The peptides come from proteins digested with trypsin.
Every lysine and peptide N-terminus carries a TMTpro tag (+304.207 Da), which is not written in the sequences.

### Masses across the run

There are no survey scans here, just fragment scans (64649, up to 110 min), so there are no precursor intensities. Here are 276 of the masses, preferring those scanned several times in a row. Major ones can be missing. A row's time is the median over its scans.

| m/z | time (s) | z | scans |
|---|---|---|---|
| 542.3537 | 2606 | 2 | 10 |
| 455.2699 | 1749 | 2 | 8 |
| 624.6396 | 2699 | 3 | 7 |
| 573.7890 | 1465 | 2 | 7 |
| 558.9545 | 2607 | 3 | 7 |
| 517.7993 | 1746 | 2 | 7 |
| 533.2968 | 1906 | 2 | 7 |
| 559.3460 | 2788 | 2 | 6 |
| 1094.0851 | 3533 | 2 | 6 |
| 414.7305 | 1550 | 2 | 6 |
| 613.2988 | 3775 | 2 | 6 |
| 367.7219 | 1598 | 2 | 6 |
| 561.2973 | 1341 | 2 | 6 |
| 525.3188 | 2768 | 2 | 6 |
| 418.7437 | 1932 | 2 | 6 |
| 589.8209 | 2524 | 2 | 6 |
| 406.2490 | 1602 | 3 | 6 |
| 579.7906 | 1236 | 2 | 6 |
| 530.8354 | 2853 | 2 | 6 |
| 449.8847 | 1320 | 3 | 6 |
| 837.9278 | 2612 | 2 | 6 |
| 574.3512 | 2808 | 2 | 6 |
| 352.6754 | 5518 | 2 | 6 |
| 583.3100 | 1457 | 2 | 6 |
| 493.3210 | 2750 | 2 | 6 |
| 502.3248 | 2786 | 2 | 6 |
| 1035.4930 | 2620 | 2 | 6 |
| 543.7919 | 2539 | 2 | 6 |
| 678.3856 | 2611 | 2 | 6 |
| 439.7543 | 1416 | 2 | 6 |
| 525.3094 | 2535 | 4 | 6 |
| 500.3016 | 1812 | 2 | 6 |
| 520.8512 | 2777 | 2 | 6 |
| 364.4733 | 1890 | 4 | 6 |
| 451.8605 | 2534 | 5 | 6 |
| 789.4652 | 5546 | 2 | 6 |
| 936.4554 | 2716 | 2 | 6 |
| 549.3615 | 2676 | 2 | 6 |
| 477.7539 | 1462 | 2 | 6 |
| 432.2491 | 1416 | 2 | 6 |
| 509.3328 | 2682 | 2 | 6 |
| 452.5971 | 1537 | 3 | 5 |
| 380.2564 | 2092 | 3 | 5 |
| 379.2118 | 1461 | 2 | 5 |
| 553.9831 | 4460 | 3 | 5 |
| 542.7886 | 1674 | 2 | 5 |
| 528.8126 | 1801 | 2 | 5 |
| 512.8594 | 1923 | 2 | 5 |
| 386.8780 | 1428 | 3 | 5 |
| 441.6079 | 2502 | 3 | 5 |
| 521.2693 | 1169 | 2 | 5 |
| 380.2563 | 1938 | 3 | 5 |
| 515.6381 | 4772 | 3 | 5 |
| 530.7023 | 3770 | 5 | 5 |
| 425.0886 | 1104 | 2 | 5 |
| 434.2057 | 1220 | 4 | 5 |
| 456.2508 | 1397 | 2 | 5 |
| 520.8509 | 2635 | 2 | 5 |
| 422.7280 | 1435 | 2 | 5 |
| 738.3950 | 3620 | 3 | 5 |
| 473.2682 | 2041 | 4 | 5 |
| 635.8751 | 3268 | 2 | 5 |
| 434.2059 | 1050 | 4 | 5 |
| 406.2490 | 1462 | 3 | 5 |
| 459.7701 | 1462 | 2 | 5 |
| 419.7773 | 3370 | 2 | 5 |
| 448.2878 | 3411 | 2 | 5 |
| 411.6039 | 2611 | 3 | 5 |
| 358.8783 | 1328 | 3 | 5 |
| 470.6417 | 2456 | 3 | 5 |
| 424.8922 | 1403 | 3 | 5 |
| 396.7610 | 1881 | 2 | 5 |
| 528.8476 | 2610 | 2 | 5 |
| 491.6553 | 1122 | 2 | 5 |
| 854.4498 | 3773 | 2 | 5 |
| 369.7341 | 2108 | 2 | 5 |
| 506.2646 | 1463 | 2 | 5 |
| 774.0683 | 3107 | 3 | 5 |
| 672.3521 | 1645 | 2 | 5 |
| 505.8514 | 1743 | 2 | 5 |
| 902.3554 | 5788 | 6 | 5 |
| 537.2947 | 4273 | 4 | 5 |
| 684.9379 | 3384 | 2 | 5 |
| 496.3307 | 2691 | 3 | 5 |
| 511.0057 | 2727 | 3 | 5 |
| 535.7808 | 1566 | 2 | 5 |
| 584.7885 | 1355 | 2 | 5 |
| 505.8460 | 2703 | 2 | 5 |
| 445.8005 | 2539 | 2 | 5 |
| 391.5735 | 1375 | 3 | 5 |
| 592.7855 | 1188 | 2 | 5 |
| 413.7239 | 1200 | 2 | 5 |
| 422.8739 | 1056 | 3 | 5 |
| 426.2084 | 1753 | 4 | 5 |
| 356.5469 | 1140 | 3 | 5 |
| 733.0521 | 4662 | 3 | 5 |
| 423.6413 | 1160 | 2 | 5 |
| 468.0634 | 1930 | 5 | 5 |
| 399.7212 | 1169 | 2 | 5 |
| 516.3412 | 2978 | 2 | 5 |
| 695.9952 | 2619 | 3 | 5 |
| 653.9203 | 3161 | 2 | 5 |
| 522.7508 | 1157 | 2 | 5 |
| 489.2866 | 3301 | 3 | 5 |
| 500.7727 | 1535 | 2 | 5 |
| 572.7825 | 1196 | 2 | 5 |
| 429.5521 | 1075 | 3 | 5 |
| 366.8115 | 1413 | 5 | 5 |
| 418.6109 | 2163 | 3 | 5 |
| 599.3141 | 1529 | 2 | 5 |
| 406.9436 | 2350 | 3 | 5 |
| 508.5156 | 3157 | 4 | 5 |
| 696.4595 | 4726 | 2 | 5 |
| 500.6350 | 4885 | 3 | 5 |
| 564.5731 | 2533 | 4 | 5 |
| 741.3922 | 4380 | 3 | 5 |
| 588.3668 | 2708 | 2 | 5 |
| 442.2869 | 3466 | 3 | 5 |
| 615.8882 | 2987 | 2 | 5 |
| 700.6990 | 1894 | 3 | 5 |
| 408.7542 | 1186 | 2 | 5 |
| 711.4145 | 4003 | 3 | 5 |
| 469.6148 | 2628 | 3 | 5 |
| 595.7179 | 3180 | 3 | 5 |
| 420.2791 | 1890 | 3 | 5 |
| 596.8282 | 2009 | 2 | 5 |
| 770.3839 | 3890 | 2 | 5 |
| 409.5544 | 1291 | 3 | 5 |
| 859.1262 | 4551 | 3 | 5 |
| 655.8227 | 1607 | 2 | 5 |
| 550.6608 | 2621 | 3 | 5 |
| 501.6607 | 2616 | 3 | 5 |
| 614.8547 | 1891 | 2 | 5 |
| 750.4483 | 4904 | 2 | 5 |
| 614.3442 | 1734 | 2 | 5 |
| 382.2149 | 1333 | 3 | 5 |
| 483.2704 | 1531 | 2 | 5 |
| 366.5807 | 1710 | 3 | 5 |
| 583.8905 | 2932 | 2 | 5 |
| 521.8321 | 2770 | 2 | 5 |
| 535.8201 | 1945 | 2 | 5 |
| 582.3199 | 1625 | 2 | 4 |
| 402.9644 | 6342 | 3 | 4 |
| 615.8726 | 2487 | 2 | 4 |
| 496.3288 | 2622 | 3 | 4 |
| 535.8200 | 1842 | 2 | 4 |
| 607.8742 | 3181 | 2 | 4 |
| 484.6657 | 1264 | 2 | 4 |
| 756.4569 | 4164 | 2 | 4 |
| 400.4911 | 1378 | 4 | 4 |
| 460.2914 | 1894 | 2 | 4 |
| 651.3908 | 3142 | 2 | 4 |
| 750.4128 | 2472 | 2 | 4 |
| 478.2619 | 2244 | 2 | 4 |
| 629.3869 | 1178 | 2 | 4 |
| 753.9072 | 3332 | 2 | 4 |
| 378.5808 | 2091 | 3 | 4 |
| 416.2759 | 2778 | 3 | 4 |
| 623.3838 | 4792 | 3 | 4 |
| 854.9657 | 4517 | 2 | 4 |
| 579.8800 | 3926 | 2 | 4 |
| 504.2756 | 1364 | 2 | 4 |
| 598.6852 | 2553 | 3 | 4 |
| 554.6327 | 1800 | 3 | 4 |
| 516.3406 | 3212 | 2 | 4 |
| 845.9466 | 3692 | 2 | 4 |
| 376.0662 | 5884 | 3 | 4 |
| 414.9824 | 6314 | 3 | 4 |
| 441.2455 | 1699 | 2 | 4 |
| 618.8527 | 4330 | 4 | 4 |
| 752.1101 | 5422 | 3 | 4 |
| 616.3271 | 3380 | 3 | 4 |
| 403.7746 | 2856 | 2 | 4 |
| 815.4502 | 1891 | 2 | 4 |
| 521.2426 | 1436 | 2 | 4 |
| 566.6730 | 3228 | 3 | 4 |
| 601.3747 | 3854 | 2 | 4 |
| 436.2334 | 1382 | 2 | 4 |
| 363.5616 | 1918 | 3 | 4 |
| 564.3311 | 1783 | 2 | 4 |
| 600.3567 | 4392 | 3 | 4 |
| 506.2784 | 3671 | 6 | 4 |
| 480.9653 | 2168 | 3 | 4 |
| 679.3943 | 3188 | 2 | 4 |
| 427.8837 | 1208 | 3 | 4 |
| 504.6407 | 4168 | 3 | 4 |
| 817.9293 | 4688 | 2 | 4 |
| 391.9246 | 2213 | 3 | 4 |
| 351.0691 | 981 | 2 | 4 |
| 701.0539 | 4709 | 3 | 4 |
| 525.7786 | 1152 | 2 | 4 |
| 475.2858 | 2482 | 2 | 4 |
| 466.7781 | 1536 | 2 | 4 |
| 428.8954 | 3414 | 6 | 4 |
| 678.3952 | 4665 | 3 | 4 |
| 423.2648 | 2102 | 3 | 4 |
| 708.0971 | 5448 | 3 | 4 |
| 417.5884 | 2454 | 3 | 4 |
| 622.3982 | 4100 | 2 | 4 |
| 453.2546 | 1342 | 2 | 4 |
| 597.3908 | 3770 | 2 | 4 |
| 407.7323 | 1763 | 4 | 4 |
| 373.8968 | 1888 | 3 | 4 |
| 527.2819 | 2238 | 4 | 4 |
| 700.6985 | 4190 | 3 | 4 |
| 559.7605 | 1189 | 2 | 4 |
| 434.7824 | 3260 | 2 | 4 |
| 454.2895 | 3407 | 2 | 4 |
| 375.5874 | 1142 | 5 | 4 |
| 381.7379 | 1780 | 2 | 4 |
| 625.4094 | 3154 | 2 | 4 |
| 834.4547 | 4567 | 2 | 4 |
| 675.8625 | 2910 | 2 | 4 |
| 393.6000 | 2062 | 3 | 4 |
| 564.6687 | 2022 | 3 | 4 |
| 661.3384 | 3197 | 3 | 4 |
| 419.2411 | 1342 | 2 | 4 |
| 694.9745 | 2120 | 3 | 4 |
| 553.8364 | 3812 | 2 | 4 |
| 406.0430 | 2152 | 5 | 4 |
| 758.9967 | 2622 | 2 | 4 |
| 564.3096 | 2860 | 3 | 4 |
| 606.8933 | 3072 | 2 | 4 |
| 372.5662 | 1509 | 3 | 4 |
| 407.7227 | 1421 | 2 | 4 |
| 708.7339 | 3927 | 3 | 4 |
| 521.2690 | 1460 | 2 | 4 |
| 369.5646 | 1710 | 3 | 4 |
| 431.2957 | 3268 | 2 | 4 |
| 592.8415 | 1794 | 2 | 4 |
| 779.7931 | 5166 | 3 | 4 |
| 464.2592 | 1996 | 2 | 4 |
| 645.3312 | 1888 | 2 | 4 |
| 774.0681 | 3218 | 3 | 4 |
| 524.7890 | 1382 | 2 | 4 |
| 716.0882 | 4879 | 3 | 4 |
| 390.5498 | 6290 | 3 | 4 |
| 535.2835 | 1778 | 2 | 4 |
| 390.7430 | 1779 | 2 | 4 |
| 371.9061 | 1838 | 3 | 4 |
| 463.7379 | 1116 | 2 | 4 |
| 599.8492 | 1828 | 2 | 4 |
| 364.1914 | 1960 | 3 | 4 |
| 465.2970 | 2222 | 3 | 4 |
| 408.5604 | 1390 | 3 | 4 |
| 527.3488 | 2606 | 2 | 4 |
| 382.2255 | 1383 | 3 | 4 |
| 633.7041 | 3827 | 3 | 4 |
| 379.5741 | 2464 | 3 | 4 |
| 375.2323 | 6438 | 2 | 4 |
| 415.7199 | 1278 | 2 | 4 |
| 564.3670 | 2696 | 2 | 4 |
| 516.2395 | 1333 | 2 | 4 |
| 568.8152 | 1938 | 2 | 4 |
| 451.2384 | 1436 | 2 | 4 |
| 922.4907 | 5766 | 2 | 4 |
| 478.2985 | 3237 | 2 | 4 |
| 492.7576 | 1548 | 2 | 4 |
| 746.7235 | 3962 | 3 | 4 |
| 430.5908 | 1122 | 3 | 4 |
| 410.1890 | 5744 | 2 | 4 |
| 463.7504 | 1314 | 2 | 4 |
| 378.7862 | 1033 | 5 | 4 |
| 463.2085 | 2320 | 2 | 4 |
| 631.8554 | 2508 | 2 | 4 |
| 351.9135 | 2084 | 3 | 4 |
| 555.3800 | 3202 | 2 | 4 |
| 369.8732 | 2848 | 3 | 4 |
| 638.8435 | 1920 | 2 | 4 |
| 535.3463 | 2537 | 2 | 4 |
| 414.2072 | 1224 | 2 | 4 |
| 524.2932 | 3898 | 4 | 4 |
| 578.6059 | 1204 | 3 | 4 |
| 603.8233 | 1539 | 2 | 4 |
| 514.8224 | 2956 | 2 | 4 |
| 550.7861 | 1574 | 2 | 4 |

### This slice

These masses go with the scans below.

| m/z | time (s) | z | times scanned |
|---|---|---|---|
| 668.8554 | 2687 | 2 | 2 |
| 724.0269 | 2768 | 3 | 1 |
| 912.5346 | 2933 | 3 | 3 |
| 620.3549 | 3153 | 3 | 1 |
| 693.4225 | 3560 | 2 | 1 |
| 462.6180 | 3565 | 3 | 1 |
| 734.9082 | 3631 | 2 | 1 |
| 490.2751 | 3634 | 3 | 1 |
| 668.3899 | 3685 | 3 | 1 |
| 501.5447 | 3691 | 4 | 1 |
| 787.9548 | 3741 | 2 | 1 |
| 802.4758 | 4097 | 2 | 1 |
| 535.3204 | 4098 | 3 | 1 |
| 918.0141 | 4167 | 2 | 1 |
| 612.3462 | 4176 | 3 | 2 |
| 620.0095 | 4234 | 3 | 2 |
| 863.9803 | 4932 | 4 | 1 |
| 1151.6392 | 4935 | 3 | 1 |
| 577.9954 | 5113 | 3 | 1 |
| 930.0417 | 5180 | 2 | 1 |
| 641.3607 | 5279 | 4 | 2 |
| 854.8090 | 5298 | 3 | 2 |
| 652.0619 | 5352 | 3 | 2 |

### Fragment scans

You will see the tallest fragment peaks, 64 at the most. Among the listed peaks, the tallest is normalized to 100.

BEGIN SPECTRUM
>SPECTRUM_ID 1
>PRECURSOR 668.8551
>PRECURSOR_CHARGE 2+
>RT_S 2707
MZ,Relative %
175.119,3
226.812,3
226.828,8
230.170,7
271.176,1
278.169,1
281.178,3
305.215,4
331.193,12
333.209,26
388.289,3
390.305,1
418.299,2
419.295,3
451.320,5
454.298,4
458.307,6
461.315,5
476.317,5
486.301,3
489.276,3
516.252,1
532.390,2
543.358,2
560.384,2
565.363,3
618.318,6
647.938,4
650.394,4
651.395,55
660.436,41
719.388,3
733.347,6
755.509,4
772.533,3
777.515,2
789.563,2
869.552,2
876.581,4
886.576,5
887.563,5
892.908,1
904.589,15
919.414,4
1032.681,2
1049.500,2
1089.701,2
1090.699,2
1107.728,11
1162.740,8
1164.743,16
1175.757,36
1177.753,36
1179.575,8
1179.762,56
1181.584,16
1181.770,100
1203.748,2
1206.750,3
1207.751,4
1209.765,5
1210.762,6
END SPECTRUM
Assignment: IADDQ(+0.98)NSLR
Reliability: likely
Not ruled out: -
Peak identities: 175.119 [y1], 271.176 [y2-17], 305.215 [cleaved tag], 390.305 [a1], 418.299 [b1], 489.276 [y4], 618.318 [y5], 719.388 [b4], 733.347 [y6], 919.414 [y8], 1049.500 [b7]

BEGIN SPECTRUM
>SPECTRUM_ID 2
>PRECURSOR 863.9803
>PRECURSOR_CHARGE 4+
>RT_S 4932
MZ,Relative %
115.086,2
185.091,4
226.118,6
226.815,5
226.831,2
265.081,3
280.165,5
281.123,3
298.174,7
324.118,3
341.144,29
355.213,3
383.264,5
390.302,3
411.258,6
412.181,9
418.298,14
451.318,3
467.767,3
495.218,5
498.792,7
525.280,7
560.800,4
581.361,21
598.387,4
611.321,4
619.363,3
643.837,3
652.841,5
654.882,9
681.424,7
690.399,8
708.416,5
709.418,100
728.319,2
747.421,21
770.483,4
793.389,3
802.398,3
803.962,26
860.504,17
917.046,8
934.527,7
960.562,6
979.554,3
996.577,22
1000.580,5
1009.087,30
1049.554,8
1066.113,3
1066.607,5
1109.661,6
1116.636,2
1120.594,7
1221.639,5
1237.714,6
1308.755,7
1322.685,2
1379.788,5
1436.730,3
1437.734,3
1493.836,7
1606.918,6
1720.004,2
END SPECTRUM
Assignment: LYQPQDATTNPSLILNAAQIPEYRK
Reliability: confident
Not ruled out: -
Peak identities: 185.091 [int PS], 226.118 [int QP], 280.165 [int PSL-18], 298.174 [int PSL], 341.144 [int PQD], 390.302 [a1], 411.258 [int PSLI], 412.181 [int PQDA], 418.298 [b1], 451.318 [y1], 498.792 [y5^2+], 581.361 [b2], 619.363 [y7^2+], 654.882 [y8^2+], 681.424 [a3], 690.399 [y9^2+], 709.418 [b3], 747.421 [y10^2+], 770.483 [y3], 803.962 [y11^2+], 860.504 [y12^2+], 917.046 [y13^2+], 934.527 [b5], 960.562 [y14^2+], 979.554 [y5-17], 996.577 [y5], 1000.580 [y15-17^2+], 1009.087 [y15^2+], 1049.554 [b6], 1066.113 [y16^2+], 1066.607 [y16^2+ isotope], 1109.661 [y6], 1116.636 [y17^2+], 1120.594 [b7], 1221.639 [b8], 1237.714 [y7], 1308.755 [y8], 1322.685 [b9], 1379.788 [y9], 1436.730 [b10], 1437.734 [b10 isotope], 1493.836 [y10], 1606.918 [y11], 1720.004 [y12]

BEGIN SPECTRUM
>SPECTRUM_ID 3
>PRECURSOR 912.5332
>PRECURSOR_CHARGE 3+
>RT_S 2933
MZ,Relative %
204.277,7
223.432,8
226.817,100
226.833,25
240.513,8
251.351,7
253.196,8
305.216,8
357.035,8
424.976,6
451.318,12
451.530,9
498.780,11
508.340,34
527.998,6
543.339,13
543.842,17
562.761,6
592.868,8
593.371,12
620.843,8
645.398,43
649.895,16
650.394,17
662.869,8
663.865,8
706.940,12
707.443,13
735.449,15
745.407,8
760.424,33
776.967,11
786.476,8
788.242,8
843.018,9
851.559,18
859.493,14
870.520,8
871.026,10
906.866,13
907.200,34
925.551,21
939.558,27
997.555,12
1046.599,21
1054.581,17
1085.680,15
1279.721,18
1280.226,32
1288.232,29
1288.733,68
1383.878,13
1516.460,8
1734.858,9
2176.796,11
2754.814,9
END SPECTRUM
Assignment: NKPHVNIGTIGHVDHGK
Reliability: confident
Not ruled out: -
Peak identities: 305.216 [cleaved tag], 451.318 [y1], 498.780 [y6^2+], 508.340 [y2], 543.339 [b4^2+], 543.842 [b4^2+ isotope], 592.868 [b5^2+], 645.398 [y3], 649.895 [b6^2+], 650.394 [b6^2+ isotope], 662.869 [y10^2+], 760.424 [y4], 851.559 [b2], 859.493 [y5], 870.520 [b11^2+], 871.026 [b11^2+ isotope], 906.866 [precursor-17^3+], 907.200 [precursor-17^3+ isotope], 1085.680 [b4]

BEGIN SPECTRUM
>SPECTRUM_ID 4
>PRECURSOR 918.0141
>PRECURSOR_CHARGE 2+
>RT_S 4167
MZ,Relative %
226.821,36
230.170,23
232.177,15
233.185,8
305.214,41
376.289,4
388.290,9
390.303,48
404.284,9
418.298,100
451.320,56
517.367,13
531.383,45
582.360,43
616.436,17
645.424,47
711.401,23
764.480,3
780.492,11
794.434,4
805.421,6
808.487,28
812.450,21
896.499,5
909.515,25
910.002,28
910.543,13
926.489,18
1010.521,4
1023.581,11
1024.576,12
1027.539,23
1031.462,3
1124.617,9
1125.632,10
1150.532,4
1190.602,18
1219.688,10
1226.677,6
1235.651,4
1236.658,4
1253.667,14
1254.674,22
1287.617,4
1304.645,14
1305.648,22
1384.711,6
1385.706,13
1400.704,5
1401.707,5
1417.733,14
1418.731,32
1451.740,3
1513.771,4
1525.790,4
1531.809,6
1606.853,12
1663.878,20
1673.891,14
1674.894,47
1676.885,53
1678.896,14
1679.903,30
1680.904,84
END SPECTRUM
Assignment: ILNYTNTEMK
Reliability: confident
Not ruled out: -
Peak identities: 305.214 [cleaved tag], 390.303 [a1], 418.298 [b1], 451.320 [y1], 531.383 [b2], 582.360 [y2], 645.424 [b3], 711.401 [y3], 780.492 [a4], 794.434 [y4-18], 808.487 [b4], 812.450 [y4], 926.489 [y5], 1010.521 [y6-17], 1023.581 [b6], 1024.576 [b6 isotope], 1027.539 [y6], 1124.617 [b7], 1190.602 [y7], 1235.651 [b8-18], 1236.658 [b8-18 isotope], 1253.667 [b8], 1287.617 [y8-17], 1304.645 [y8], 1384.711 [b9], 1400.704 [y9-17], 1401.707 [y9-17 isotope], 1417.733 [y9]

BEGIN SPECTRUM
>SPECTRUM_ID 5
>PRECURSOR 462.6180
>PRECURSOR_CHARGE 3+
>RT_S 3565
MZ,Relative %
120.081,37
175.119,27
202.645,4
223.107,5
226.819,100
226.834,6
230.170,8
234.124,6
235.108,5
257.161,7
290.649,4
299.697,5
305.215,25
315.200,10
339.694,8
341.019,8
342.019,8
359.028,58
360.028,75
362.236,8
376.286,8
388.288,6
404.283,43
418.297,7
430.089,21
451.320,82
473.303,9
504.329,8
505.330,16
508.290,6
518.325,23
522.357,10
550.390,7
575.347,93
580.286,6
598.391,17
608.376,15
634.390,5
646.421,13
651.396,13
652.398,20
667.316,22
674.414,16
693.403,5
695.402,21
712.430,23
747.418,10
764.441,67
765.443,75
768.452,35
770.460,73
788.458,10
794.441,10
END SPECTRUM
Assignment: VNGVNFK
Reliability: confident
Not ruled out: -
Peak identities: 120.081 [F immonium], 299.697 [y2^2+], 305.215 [cleaved tag], 376.286 [a1], 404.283 [b1], 451.320 [y1], 518.325 [b2], 575.347 [b3], 598.391 [y2], 646.421 [a4], 674.414 [b4], 695.402 [y3-17], 712.430 [y3], 788.458 [b5]

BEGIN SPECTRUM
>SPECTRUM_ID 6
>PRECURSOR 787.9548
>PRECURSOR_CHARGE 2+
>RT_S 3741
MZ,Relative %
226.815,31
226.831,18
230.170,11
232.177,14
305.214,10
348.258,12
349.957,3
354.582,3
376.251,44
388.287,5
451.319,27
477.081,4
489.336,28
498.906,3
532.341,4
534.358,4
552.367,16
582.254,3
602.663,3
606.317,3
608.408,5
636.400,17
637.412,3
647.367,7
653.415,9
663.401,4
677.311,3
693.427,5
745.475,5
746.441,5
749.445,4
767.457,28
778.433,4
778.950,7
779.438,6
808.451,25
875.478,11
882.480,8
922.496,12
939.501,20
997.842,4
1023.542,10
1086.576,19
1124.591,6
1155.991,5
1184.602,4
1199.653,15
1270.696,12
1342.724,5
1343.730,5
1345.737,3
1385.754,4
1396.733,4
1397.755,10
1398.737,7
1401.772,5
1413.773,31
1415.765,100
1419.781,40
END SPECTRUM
Assignment: ALFGDNTTK
Reliability: confident
Not ruled out: -
Peak identities: 305.214 [cleaved tag], 348.258 [a1], 376.251 [b1], 451.319 [y1], 489.336 [b2], 534.358 [y2-18], 552.367 [y2], 608.408 [a3], 636.400 [b3], 653.415 [y3], 693.427 [b4], 749.445 [y4-18], 767.457 [y4], 778.950 [precursor-18^2+], 779.438 [precursor-17^2+], 808.451 [b5], 882.480 [y5], 922.496 [b6], 939.501 [y6], 1023.542 [b7], 1086.576 [y7], 1124.591 [b8], 1199.653 [y8]

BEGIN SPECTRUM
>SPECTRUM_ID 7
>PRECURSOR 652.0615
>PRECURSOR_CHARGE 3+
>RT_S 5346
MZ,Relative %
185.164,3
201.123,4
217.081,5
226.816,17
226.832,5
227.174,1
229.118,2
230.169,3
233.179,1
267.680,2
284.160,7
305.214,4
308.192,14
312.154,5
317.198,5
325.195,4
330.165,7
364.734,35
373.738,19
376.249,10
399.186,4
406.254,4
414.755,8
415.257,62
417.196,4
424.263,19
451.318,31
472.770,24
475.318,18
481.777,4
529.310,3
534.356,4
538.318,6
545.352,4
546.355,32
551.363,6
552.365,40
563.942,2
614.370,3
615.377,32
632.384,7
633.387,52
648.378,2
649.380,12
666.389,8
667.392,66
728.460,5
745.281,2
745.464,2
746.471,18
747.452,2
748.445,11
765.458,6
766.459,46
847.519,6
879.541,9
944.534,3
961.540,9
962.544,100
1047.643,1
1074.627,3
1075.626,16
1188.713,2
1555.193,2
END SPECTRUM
Assignment: AVASLTDLLVDTK
Reliability: confident
Not ruled out: -
Peak identities: 201.123 [int SL], 217.081 [int TD], 227.174 [int LL], 229.118 [int DL], 267.680 [y2-18^2+], 305.214 [cleaved tag], 312.154 [int LTD-18], 325.195 [y3-18^2+], 330.165 [int LTD], 376.249 [b1], 417.196 [int SLTD], 451.318 [y1], 475.318 [b2], 534.356 [y2-18], 546.355 [b3], 552.365 [y2], 615.377 [b4-18], 633.387 [b4], 649.380 [y3-18], 667.392 [y3], 728.460 [b5-18], 746.471 [b5], 748.445 [y4-18], 766.459 [y4], 847.519 [b6], 879.541 [y5], 944.534 [b7-18], 962.544 [b7], 1075.626 [b8], 1188.713 [b9]

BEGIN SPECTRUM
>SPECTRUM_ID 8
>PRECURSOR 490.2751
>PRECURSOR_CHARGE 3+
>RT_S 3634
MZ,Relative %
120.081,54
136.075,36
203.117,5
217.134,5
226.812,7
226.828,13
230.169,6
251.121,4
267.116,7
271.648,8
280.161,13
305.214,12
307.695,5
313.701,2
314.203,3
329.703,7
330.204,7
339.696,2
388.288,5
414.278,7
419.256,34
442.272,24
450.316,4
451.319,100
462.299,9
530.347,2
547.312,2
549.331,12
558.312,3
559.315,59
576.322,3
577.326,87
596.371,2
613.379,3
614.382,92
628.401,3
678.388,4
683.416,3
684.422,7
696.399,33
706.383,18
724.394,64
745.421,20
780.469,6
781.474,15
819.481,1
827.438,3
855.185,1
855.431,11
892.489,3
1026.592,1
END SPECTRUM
Assignment: NASFMYK
Reliability: confident
Not ruled out: -
Peak identities: 120.081 [F immonium], 136.075 [Y immonium], 305.214 [cleaved tag], 307.695 [y2^2+], 419.256 [b1], 451.319 [y1], 462.299 [a2], 549.331 [a3], 559.315 [b3-18], 577.326 [b3], 596.371 [y2-18], 614.382 [y2], 696.399 [a4], 706.383 [b4-18], 724.394 [b4], 745.421 [y3], 827.438 [a5], 855.431 [b5], 892.489 [y4]

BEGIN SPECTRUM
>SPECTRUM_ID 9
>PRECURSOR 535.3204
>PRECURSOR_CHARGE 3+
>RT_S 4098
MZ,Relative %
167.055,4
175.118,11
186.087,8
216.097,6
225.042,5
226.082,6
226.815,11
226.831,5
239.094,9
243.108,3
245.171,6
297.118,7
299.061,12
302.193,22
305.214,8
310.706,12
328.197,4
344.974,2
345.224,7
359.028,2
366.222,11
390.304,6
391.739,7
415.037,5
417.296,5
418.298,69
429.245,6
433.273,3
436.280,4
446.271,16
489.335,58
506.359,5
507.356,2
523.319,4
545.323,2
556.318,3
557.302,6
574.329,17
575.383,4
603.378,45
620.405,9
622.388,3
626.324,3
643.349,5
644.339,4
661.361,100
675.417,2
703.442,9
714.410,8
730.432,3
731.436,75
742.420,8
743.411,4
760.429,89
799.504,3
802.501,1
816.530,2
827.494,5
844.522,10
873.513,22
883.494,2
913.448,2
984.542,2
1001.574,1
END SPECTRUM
Assignment: LANQLVSQTGLR
Reliability: confident
Not ruled out: -
Peak identities: 175.118 [y1], 186.087 [int AN], 216.097 [int SQ], 243.108 [int NQ], 305.214 [cleaved tag], 328.197 [y3-17], 345.224 [y3], 390.304 [a1], 418.298 [b1], 429.245 [y4-17], 446.271 [y4], 489.335 [b2], 556.318 [y5-18], 557.302 [y5-17], 574.329 [y5], 575.383 [a3], 603.378 [b3], 643.349 [y6-18], 644.339 [y6-17], 661.361 [y6], 703.442 [a4], 714.410 [b4-17], 731.436 [b4], 742.420 [y7-18], 760.429 [y7], 816.530 [a5], 827.494 [b5-17], 844.522 [b5], 873.513 [y8], 984.542 [y9-17], 1001.574 [y9]

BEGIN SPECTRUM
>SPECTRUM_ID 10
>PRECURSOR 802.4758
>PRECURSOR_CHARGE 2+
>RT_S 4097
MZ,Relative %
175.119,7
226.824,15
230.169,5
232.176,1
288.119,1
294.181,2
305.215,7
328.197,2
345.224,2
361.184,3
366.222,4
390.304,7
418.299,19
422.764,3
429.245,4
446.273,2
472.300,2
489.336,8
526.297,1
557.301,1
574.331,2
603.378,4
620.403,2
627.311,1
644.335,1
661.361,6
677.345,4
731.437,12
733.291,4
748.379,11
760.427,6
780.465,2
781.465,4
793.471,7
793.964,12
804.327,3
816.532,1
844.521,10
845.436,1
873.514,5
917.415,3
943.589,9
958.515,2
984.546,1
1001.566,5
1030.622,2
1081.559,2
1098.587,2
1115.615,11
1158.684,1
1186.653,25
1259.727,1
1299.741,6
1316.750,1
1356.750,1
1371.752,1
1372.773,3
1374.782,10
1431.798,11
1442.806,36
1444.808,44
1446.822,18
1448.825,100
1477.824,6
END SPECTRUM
Same neutral mass as scan 9, in a different charge state and at about the same time. Shared peaks include scan 9's y1, y3, y4, y5, y6, y7, y8 and y9.
Assignment: LANQLVSQTGLR
Reliability: confident
Not ruled out: -
Peak identities: 175.119 [y1], 305.215 [cleaved tag], 328.197 [y3-17], 345.224 [y3], 390.304 [a1], 418.299 [b1], 429.245 [y4-17], 446.273 [y4], 489.336 [b2], 557.301 [y5-17], 574.331 [y5], 603.378 [b3], 644.335 [y6-17], 661.361 [y6], 731.437 [b4], 760.427 [y7], 793.471 [precursor-18^2+], 793.964 [precursor-17^2+], 844.521 [b5], 873.514 [y8], 943.589 [b6], 984.546 [y9-17], 1001.566 [y9], 1030.622 [b7], 1098.587 [y10-17], 1115.615 [y10], 1158.684 [b8], 1186.653 [y11], 1259.727 [b9], 1316.750 [b10]

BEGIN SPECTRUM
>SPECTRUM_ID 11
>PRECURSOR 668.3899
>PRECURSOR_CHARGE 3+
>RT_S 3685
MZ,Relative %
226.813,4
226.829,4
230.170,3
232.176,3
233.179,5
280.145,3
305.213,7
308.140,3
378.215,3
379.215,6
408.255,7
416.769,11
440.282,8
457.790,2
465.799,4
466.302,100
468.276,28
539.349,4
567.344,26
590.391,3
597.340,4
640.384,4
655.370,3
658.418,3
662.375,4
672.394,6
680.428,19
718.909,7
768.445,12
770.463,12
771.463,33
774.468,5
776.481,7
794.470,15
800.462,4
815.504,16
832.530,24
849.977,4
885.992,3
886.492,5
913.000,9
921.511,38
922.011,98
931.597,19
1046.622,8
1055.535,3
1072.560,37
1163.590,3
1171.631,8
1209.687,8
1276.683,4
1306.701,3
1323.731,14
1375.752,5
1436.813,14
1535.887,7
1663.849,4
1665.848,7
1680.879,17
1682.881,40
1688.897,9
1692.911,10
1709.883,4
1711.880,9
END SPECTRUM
Assignment: YVLNYDVPQKR
Reliability: confident
Not ruled out: -
Peak identities: 305.213 [cleaved tag], 408.255 [y4-17^2+], 416.769 [y4^2+], 440.282 [a1], 457.790 [y5-17^2+], 466.302 [y5^2+], 468.276 [b1], 539.349 [a2], 567.344 [b2], 590.391 [y2-17], 658.418 [int PQK], 680.428 [b3], 718.909 [y9^2+], 768.445 [y10^2+], 794.470 [b4], 815.504 [y4-17], 832.530 [y4], 931.597 [y5], 1046.622 [y6], 1055.535 [b6-17], 1072.560 [b6], 1171.631 [b7], 1209.687 [y7], 1306.701 [y8-17], 1323.731 [y8], 1436.813 [y9], 1535.887 [y10]

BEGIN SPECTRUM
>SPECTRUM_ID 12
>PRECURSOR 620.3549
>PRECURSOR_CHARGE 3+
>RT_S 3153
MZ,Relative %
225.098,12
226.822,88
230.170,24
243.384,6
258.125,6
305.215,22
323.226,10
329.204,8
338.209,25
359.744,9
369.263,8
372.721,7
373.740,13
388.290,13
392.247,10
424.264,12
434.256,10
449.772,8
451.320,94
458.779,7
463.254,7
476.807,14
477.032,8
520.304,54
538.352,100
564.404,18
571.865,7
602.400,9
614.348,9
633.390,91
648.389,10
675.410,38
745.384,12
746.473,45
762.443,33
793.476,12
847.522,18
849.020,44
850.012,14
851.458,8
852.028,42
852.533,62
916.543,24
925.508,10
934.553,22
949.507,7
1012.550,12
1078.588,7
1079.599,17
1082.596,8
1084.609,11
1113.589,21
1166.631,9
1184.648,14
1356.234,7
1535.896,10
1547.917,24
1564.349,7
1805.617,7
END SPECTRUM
Assignment: SQLITSYSHSK
Reliability: confident
Not ruled out: -
Peak identities: 225.098 [int SH], 305.215 [cleaved tag], 329.204 [y3-18^2+], 338.209 [y3^2+], 372.721 [y4-18^2+], 392.247 [b1], 451.320 [y1], 463.254 [y5^2+], 520.304 [b2], 538.352 [y2], 614.348 [precursor-18^3+], 633.390 [b3], 675.410 [y3], 746.473 [b4], 762.443 [y4], 847.522 [b5], 916.543 [b6-18], 925.508 [y5], 934.553 [b6], 1079.599 [b7-18], 1113.589 [y7], 1166.631 [b8-18], 1184.648 [b8]

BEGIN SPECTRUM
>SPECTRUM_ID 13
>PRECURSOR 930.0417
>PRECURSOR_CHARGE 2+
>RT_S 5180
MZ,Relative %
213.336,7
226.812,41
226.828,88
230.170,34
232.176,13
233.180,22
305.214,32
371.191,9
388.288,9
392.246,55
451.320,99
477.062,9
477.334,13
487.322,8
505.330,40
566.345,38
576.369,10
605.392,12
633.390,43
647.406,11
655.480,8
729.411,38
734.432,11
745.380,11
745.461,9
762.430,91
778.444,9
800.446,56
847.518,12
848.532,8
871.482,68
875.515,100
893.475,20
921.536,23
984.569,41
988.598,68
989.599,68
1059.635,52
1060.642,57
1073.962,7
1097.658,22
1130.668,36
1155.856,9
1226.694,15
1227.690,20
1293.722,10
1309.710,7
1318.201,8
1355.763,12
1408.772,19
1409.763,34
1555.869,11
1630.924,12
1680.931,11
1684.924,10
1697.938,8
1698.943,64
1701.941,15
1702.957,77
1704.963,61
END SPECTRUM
Assignment: SLQELLAAYDK
Reliability: confident
Not ruled out: -
Peak identities: 305.214 [cleaved tag], 371.191 [int LQE], 392.246 [b1], 451.320 [y1], 477.334 [a2], 487.322 [b2-18], 505.330 [b2], 566.345 [y2], 605.392 [a3], 633.390 [b3], 729.411 [y3], 734.432 [a4], 762.430 [b4], 800.446 [y4], 847.518 [a5], 871.482 [y5], 875.515 [b5], 921.536 [precursor-17^2+], 984.569 [y6], 988.598 [b6], 989.599 [b6 isotope], 1059.635 [b7], 1060.642 [b7 isotope], 1097.658 [y7], 1130.668 [b8], 1226.694 [y8], 1227.690 [y8 isotope], 1408.772 [b10]

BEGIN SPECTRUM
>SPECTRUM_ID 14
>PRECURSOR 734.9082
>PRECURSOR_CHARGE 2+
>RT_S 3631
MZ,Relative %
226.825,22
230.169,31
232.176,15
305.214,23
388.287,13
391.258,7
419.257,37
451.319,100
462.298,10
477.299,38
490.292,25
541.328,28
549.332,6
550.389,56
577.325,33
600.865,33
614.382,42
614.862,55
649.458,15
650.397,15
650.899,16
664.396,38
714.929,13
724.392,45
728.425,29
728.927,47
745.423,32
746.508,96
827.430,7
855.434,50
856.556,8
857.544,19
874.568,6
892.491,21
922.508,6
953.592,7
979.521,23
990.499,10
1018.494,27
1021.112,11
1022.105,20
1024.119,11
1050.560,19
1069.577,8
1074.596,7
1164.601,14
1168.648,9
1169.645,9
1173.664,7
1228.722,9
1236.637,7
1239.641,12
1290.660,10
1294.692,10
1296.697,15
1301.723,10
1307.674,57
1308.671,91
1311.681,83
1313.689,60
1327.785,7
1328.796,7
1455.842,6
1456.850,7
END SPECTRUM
The same neutral mass as scan 8, in a different charge state and at about the same time. The peaks in common include scan 8's b1, b3, b4, b5, y1, y2, y3 and y4.
Assignment: NASFMYK
Reliability: confident
Not ruled out: -
Peak identities: 305.214 [cleaved tag], 391.258 [a1], 419.257 [b1], 451.319 [y1], 462.298 [a2], 490.292 [b2], 549.332 [a3], 577.325 [b3], 614.382 [y2], 724.392 [b4], 745.423 [y3], 855.434 [b5], 892.491 [y4], 979.521 [y5], 990.499 [a6], 1018.494 [b6], 1050.560 [y6]
Probably co-isolated: TKDQFVQPVVK (3+), giving 550.389 [y2], 649.458 [y3], 746.508 [y4], 874.568 [y5], 953.592 [b3], 1228.722 [b5], 1327.785 [b6], 1455.842 [b7]

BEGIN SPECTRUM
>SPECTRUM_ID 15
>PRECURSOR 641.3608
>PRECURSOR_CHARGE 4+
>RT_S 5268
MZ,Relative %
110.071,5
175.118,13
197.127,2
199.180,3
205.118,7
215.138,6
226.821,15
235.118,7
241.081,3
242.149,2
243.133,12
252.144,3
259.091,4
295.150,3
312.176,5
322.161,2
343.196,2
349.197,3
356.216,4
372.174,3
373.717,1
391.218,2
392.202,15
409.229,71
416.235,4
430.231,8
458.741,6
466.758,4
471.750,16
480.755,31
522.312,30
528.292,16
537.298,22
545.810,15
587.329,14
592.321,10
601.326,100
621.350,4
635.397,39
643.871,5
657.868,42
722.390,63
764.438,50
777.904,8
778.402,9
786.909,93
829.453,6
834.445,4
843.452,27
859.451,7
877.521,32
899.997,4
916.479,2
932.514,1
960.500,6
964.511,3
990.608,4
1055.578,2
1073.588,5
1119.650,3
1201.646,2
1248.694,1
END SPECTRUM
Assignment: TTNTHTLQIEEILELLPHR
Reliability: confident
Not ruled out: -
Peak identities: 110.071 [H immonium], 175.118 [y1], 197.127 [int TL-18], 205.118 [y3^2+], 215.138 [int TL], 235.118 [int PH], 241.081 [int EE-18], 242.149 [int LQ], 243.133 [int IE], 259.091 [int EE], 295.150 [y2-17], 312.176 [y2], 343.196 [int TLQ], 356.216 [int EIL], 372.174 [int IEE], 373.717 [y6-18^2+], 391.218 [y3-18], 392.202 [y3-17], 409.229 [y3], 430.231 [b5^2+], 471.750 [b6-18^2+], 480.755 [b6^2+], 522.312 [y4], 528.292 [b7-18^2+], 537.298 [b7^2+], 592.321 [b8-18^2+], 601.326 [b8^2+], 621.350 [b3], 635.397 [y5], 657.868 [b9^2+], 764.438 [y6], 777.904 [b11-18^2+], 778.402 [b11-17^2+], 786.909 [b11^2+], 834.445 [b12-18^2+], 843.452 [b12^2+], 859.451 [b5], 877.521 [y7], 899.997 [b13^2+], 932.514 [a6], 960.500 [b6], 964.511 [b14^2+], 990.608 [y8], 1055.578 [b7-18], 1073.588 [b7], 1119.650 [y9], 1201.646 [b8], 1248.694 [y10]

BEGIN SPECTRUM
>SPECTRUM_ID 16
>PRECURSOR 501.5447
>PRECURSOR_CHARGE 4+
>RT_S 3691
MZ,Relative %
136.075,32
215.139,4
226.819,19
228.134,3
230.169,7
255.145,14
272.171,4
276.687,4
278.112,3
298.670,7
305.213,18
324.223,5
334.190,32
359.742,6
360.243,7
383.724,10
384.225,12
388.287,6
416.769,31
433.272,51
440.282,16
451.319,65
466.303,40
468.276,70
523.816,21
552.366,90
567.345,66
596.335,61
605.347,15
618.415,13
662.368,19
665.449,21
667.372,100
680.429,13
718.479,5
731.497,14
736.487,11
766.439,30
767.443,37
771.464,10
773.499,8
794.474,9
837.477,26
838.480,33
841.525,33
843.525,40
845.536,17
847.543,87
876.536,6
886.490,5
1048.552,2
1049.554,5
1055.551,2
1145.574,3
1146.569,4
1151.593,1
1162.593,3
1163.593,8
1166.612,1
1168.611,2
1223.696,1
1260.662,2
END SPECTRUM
The same neutral mass as scan 11, in a different charge state and at about the same time. Recurring here: that scan's b1, b2, b3, b4, y4^2+ and y5^2+.
Assignment: YVLNYDVPQKR
Reliability: confident
Not ruled out: -
Peak identities: 136.075 [Y immonium], 305.213 [cleaved tag], 416.769 [y4^2+], 440.282 [a1], 466.303 [y5^2+], 468.276 [b1], 523.816 [y6^2+], 567.345 [b2], 605.347 [y7^2+], 662.368 [y8^2+], 680.429 [b3], 794.474 [b4]

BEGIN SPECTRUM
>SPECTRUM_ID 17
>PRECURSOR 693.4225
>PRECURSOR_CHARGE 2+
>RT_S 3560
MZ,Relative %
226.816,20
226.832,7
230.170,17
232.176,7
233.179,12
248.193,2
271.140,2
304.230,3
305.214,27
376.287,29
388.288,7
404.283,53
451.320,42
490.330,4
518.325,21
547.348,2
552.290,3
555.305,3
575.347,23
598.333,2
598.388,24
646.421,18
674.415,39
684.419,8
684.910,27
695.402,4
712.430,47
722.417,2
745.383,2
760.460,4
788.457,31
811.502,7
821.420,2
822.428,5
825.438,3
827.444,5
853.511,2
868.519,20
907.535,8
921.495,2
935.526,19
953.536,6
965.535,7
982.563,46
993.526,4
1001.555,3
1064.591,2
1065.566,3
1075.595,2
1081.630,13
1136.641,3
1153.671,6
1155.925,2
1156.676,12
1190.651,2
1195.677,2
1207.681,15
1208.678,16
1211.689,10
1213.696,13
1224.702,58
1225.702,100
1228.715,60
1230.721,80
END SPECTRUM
The same neutral mass as scan 5, at another charge and at about the same time. Recurring here: that scan's b1, b2, b3, b4, b5, y1, y2 and y3.
Assignment: VNGVNFK
Reliability: confident
Not ruled out: -
Peak identities: 271.140 [int NGV], 305.214 [cleaved tag], 376.287 [a1], 404.283 [b1], 451.320 [y1], 490.330 [a2], 518.325 [b2], 547.348 [a3], 575.347 [b3], 598.388 [y2], 646.421 [a4], 674.415 [b4], 684.419 [precursor-18^2+], 684.910 [precursor-17^2+], 695.402 [y3-17], 712.430 [y3], 760.460 [a5], 788.457 [b5], 811.502 [y4], 868.519 [y5], 907.535 [a6], 935.526 [b6], 965.535 [y6-17], 982.563 [y6]

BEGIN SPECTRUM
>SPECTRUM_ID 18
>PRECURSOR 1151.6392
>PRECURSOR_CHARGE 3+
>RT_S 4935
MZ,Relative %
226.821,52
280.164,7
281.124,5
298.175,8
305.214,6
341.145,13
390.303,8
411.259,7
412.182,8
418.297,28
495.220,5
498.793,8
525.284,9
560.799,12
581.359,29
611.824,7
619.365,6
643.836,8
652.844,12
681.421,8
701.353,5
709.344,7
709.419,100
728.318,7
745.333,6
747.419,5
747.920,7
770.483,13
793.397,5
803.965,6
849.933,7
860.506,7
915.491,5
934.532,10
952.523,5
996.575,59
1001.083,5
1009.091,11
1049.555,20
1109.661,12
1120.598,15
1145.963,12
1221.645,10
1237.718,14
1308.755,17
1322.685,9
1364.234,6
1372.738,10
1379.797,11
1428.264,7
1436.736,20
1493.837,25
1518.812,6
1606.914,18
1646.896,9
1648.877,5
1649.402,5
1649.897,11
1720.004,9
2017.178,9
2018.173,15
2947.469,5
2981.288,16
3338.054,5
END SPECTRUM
Same neutral mass as scan 2, in a different charge state and at about the same time. Shared peaks include that scan's y9, y10, y10^2+, y11, y11^2+, y12, y12^2+ and y15^2+.
Assignment: LYQPQDATTNPSLILNAAQIPEYRK
Reliability: confident
Not ruled out: -
Peak identities: 280.164 [int PSL-18], 298.175 [int PSL], 305.214 [cleaved tag], 341.145 [int PQD], 390.303 [a1], 411.259 [int PSLI], 412.182 [int PQDA], 418.297 [b1], 498.793 [y5^2+], 581.359 [b2], 619.365 [y7^2+], 681.421 [a3], 709.419 [b3], 747.419 [y10^2+], 747.920 [y10^2+ isotope], 770.483 [y3], 803.965 [y11^2+], 860.506 [y12^2+], 934.532 [b5], 996.575 [y5], 1009.091 [y15^2+], 1049.555 [b6], 1109.661 [y6], 1120.598 [b7], 1145.963 [precursor-17^3+], 1221.645 [b8], 1237.718 [y7], 1308.755 [y8], 1322.685 [b9], 1364.234 [y22-17^2+], 1372.738 [y22^2+], 1379.797 [y9], 1428.264 [y23-17^2+], 1436.736 [b10], 1493.837 [y10], 1606.914 [y11], 1720.004 [y12], 2017.178 [y15], 2018.173 [y15 isotope]

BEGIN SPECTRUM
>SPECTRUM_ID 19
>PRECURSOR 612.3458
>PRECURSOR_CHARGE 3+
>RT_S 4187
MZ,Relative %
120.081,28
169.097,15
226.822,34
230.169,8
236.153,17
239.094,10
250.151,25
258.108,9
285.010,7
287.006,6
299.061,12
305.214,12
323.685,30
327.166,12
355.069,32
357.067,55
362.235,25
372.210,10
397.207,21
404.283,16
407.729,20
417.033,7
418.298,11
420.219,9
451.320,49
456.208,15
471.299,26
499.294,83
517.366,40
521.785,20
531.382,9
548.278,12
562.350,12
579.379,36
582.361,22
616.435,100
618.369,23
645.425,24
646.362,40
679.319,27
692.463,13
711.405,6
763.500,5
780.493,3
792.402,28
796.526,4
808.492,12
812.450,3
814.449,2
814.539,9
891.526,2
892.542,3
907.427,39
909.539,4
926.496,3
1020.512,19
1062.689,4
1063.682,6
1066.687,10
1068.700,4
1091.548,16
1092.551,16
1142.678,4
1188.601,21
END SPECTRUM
The same neutral mass as scan 4, in a different charge state and at about the same time. Shared peaks include that scan's b2, b3, b4, y1, y2, y3, y4 and y5.
Assignment: ILNYTNTEMK
Reliability: probable
Not ruled out: -
Peak identities: 305.214 [cleaved tag], 418.298 [b1], 451.320 [y1], 531.382 [b2], 582.361 [y2], 645.425 [b3], 711.405 [y3], 780.493 [a4], 808.492 [b4], 812.450 [y4], 891.526 [b5-18], 909.539 [b5], 926.496 [y5]
Probably co-isolated: GHFPAIDIMQSASR (3+), giving 420.219 [y4], 499.294 [b2], 548.278 [y5], 646.362 [b3], 679.319 [y6], 792.402 [y7], 814.449 [b5], 907.427 [y8], 1020.512 [y9], 1091.548 [y10], 1188.601 [y11]

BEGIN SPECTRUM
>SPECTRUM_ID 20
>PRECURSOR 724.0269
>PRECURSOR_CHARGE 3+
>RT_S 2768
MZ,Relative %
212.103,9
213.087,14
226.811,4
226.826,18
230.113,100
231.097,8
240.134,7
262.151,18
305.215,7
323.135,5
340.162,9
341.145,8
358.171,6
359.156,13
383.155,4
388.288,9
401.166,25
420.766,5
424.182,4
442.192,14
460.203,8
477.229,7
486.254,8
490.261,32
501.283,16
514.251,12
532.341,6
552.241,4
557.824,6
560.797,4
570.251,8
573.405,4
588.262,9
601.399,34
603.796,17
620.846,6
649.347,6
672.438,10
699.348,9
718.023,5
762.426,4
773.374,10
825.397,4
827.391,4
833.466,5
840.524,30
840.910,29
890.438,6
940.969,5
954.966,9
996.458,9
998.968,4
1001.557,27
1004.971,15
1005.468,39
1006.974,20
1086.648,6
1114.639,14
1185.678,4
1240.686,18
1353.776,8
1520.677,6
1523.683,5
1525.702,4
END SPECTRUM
Assignment: SEQLSDRYNPADVESR
Reliability: confident
Not ruled out: -
Peak identities: 262.151 [y2], 305.215 [cleaved tag], 490.261 [y4], 560.797 [b7^2+], 588.262 [y5-17], 603.796 [y10^2+], 649.347 [b3], 699.348 [b9^2+], 718.023 [precursor-18^3+], 762.426 [b4], 773.374 [y7], 825.397 [y14^2+], 840.910 [b12^2+], 890.438 [b13^2+], 954.966 [b14^2+]

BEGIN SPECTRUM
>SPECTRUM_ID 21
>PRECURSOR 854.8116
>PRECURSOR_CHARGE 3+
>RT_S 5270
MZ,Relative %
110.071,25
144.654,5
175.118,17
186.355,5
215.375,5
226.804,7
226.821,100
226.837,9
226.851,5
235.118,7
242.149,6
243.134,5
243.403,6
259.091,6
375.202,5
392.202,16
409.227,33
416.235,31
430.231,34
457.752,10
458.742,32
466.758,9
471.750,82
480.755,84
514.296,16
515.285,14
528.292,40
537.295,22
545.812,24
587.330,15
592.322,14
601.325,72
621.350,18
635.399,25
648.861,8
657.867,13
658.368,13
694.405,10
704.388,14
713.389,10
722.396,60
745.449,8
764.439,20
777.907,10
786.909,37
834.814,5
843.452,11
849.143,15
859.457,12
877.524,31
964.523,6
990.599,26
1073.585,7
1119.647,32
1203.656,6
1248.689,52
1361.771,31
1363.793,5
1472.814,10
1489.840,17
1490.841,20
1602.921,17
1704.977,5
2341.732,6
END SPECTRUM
The same neutral mass as scan 15, at another charge and at about the same time. Recurring here: scan 15's y1, y3, y5, y6, y7, y8, y9 and y10.
Assignment: TTNTHTLQIEEILELLPHR
Reliability: confident
Not ruled out: -
Peak identities: 110.071 [H immonium], 175.118 [y1], 235.118 [int PH], 242.149 [int LQ], 243.134 [int IE], 259.091 [int EE], 392.202 [y3-17], 409.227 [y3], 430.231 [b5^2+], 471.750 [b6-18^2+], 480.755 [b6^2+], 528.292 [b7-18^2+], 537.295 [b7^2+], 592.322 [b8-18^2+], 601.325 [b8^2+], 621.350 [b3], 635.399 [y5], 648.861 [b9-18^2+], 657.867 [b9^2+], 658.368 [b9^2+ isotope], 694.405 [a4], 704.388 [b4-18], 713.389 [b10-18^2+], 722.396 [b4], 764.439 [y6], 777.907 [b11-18^2+], 786.909 [b11^2+], 843.452 [b12^2+], 859.457 [b5], 877.524 [y7], 964.523 [b14^2+], 990.599 [y8], 1073.585 [b7], 1119.647 [y9], 1248.689 [y10], 1361.771 [y11], 1472.814 [y12-17], 1489.840 [y12], 1490.841 [y12 isotope], 1602.921 [y13]

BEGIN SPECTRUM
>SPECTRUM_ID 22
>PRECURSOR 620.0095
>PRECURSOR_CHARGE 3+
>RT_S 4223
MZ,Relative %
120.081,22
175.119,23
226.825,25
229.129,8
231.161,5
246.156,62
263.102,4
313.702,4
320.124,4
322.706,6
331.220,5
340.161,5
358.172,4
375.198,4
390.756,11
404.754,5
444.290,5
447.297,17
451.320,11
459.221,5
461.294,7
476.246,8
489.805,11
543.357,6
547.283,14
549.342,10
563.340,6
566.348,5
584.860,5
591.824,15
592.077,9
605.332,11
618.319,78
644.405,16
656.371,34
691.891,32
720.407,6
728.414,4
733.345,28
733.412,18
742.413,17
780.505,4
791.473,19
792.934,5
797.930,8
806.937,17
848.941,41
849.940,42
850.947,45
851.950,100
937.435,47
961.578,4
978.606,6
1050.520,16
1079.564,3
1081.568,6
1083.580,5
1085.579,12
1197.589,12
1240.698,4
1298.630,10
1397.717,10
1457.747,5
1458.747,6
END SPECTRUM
Assignment: RVTFLGFDAATEAR
Reliability: confident
Not ruled out: -
Peak identities: 120.081 [F immonium], 175.119 [y1], 229.129 [y2-17], 231.161 [b1^2+], 246.156 [y2], 263.102 [int FD], 320.124 [int GFD], 322.706 [b3-17^2+], 331.220 [b3^2+], 358.172 [y3-17], 375.198 [y3], 404.754 [b4^2+], 459.221 [y4-17], 461.294 [b5^2+], 476.246 [y4], 489.805 [b6^2+], 543.357 [b2-17], 547.283 [y5], 563.340 [b7^2+], 618.319 [y6], 644.405 [b3-17], 656.371 [b9^2+], 691.891 [b10^2+], 733.345 [y7], 733.412 [b11-18^2+], 742.413 [b11^2+], 791.473 [b4-17], 797.930 [b12-18^2+], 806.937 [b12^2+], 937.435 [y9], 961.578 [b6-17], 978.606 [b6], 1050.520 [y10], 1197.589 [y11], 1240.698 [b8], 1298.630 [y12]

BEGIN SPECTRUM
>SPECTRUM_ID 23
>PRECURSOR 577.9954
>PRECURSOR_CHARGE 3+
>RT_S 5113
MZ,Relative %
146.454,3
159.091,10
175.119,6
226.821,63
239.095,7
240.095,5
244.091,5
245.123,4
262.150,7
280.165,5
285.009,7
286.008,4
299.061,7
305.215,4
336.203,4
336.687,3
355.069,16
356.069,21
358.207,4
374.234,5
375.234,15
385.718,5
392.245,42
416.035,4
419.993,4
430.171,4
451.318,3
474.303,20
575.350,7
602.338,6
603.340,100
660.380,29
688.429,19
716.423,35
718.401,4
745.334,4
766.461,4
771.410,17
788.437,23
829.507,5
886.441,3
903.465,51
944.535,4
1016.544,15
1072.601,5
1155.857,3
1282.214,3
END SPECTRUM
Assignment: SPNILDQWVLSR
Reliability: confident
Not ruled out: -
Peak identities: 159.091 [W immonium], 175.119 [y1], 244.091 [int DQ], 245.123 [y2-17], 262.150 [y2], 305.215 [cleaved tag], 358.207 [y3-17], 375.234 [y3], 385.718 [y6-18^2+], 392.245 [b1], 430.171 [int DQW], 474.303 [y4], 575.350 [a3], 603.340 [b3], 660.380 [y5], 688.429 [a4], 716.423 [b4], 771.410 [y6-17], 788.437 [y6], 829.507 [b5], 886.441 [y7-17], 903.465 [y7], 944.535 [b6], 1016.544 [y8], 1072.601 [b7]

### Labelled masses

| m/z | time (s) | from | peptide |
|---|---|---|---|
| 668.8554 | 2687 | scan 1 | IADDQ(+0.98)NSLR (uncertain) |
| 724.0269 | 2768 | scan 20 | SEQLSDRYNPADVESR |
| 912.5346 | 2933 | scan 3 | NKPHVNIGTIGHVDHGK |
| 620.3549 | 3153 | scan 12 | SQLITSYSHSK |
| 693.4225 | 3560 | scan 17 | VNGVNFK |
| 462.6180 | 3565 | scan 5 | VNGVNFK |
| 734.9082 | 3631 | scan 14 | NASFMYK |
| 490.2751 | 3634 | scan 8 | NASFMYK |
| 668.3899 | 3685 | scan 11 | YVLNYDVPQKR |
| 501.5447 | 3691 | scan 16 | YVLNYDVPQKR |
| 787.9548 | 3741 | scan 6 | ALFGDNTTK |
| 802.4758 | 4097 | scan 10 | LANQLVSQTGLR |
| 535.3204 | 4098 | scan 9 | LANQLVSQTGLR |
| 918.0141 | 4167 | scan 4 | ILNYTNTEMK |
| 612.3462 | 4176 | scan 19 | ILNYTNTEMK |
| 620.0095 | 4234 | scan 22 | RVTFLGFDAATEAR |
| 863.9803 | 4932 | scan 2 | LYQPQDATTNPSLILNAAQIPEYRK |
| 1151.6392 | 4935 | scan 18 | LYQPQDATTNPSLILNAAQIPEYRK |
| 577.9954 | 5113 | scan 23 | SPNILDQWVLSR |
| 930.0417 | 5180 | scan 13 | SLQELLAAYDK |
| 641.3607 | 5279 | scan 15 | TTNTHTLQIEEILELLPHR |
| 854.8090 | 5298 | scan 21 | TTNTHTLQIEEILELLPHR |
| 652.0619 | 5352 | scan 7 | AVASLTDLLVDTK |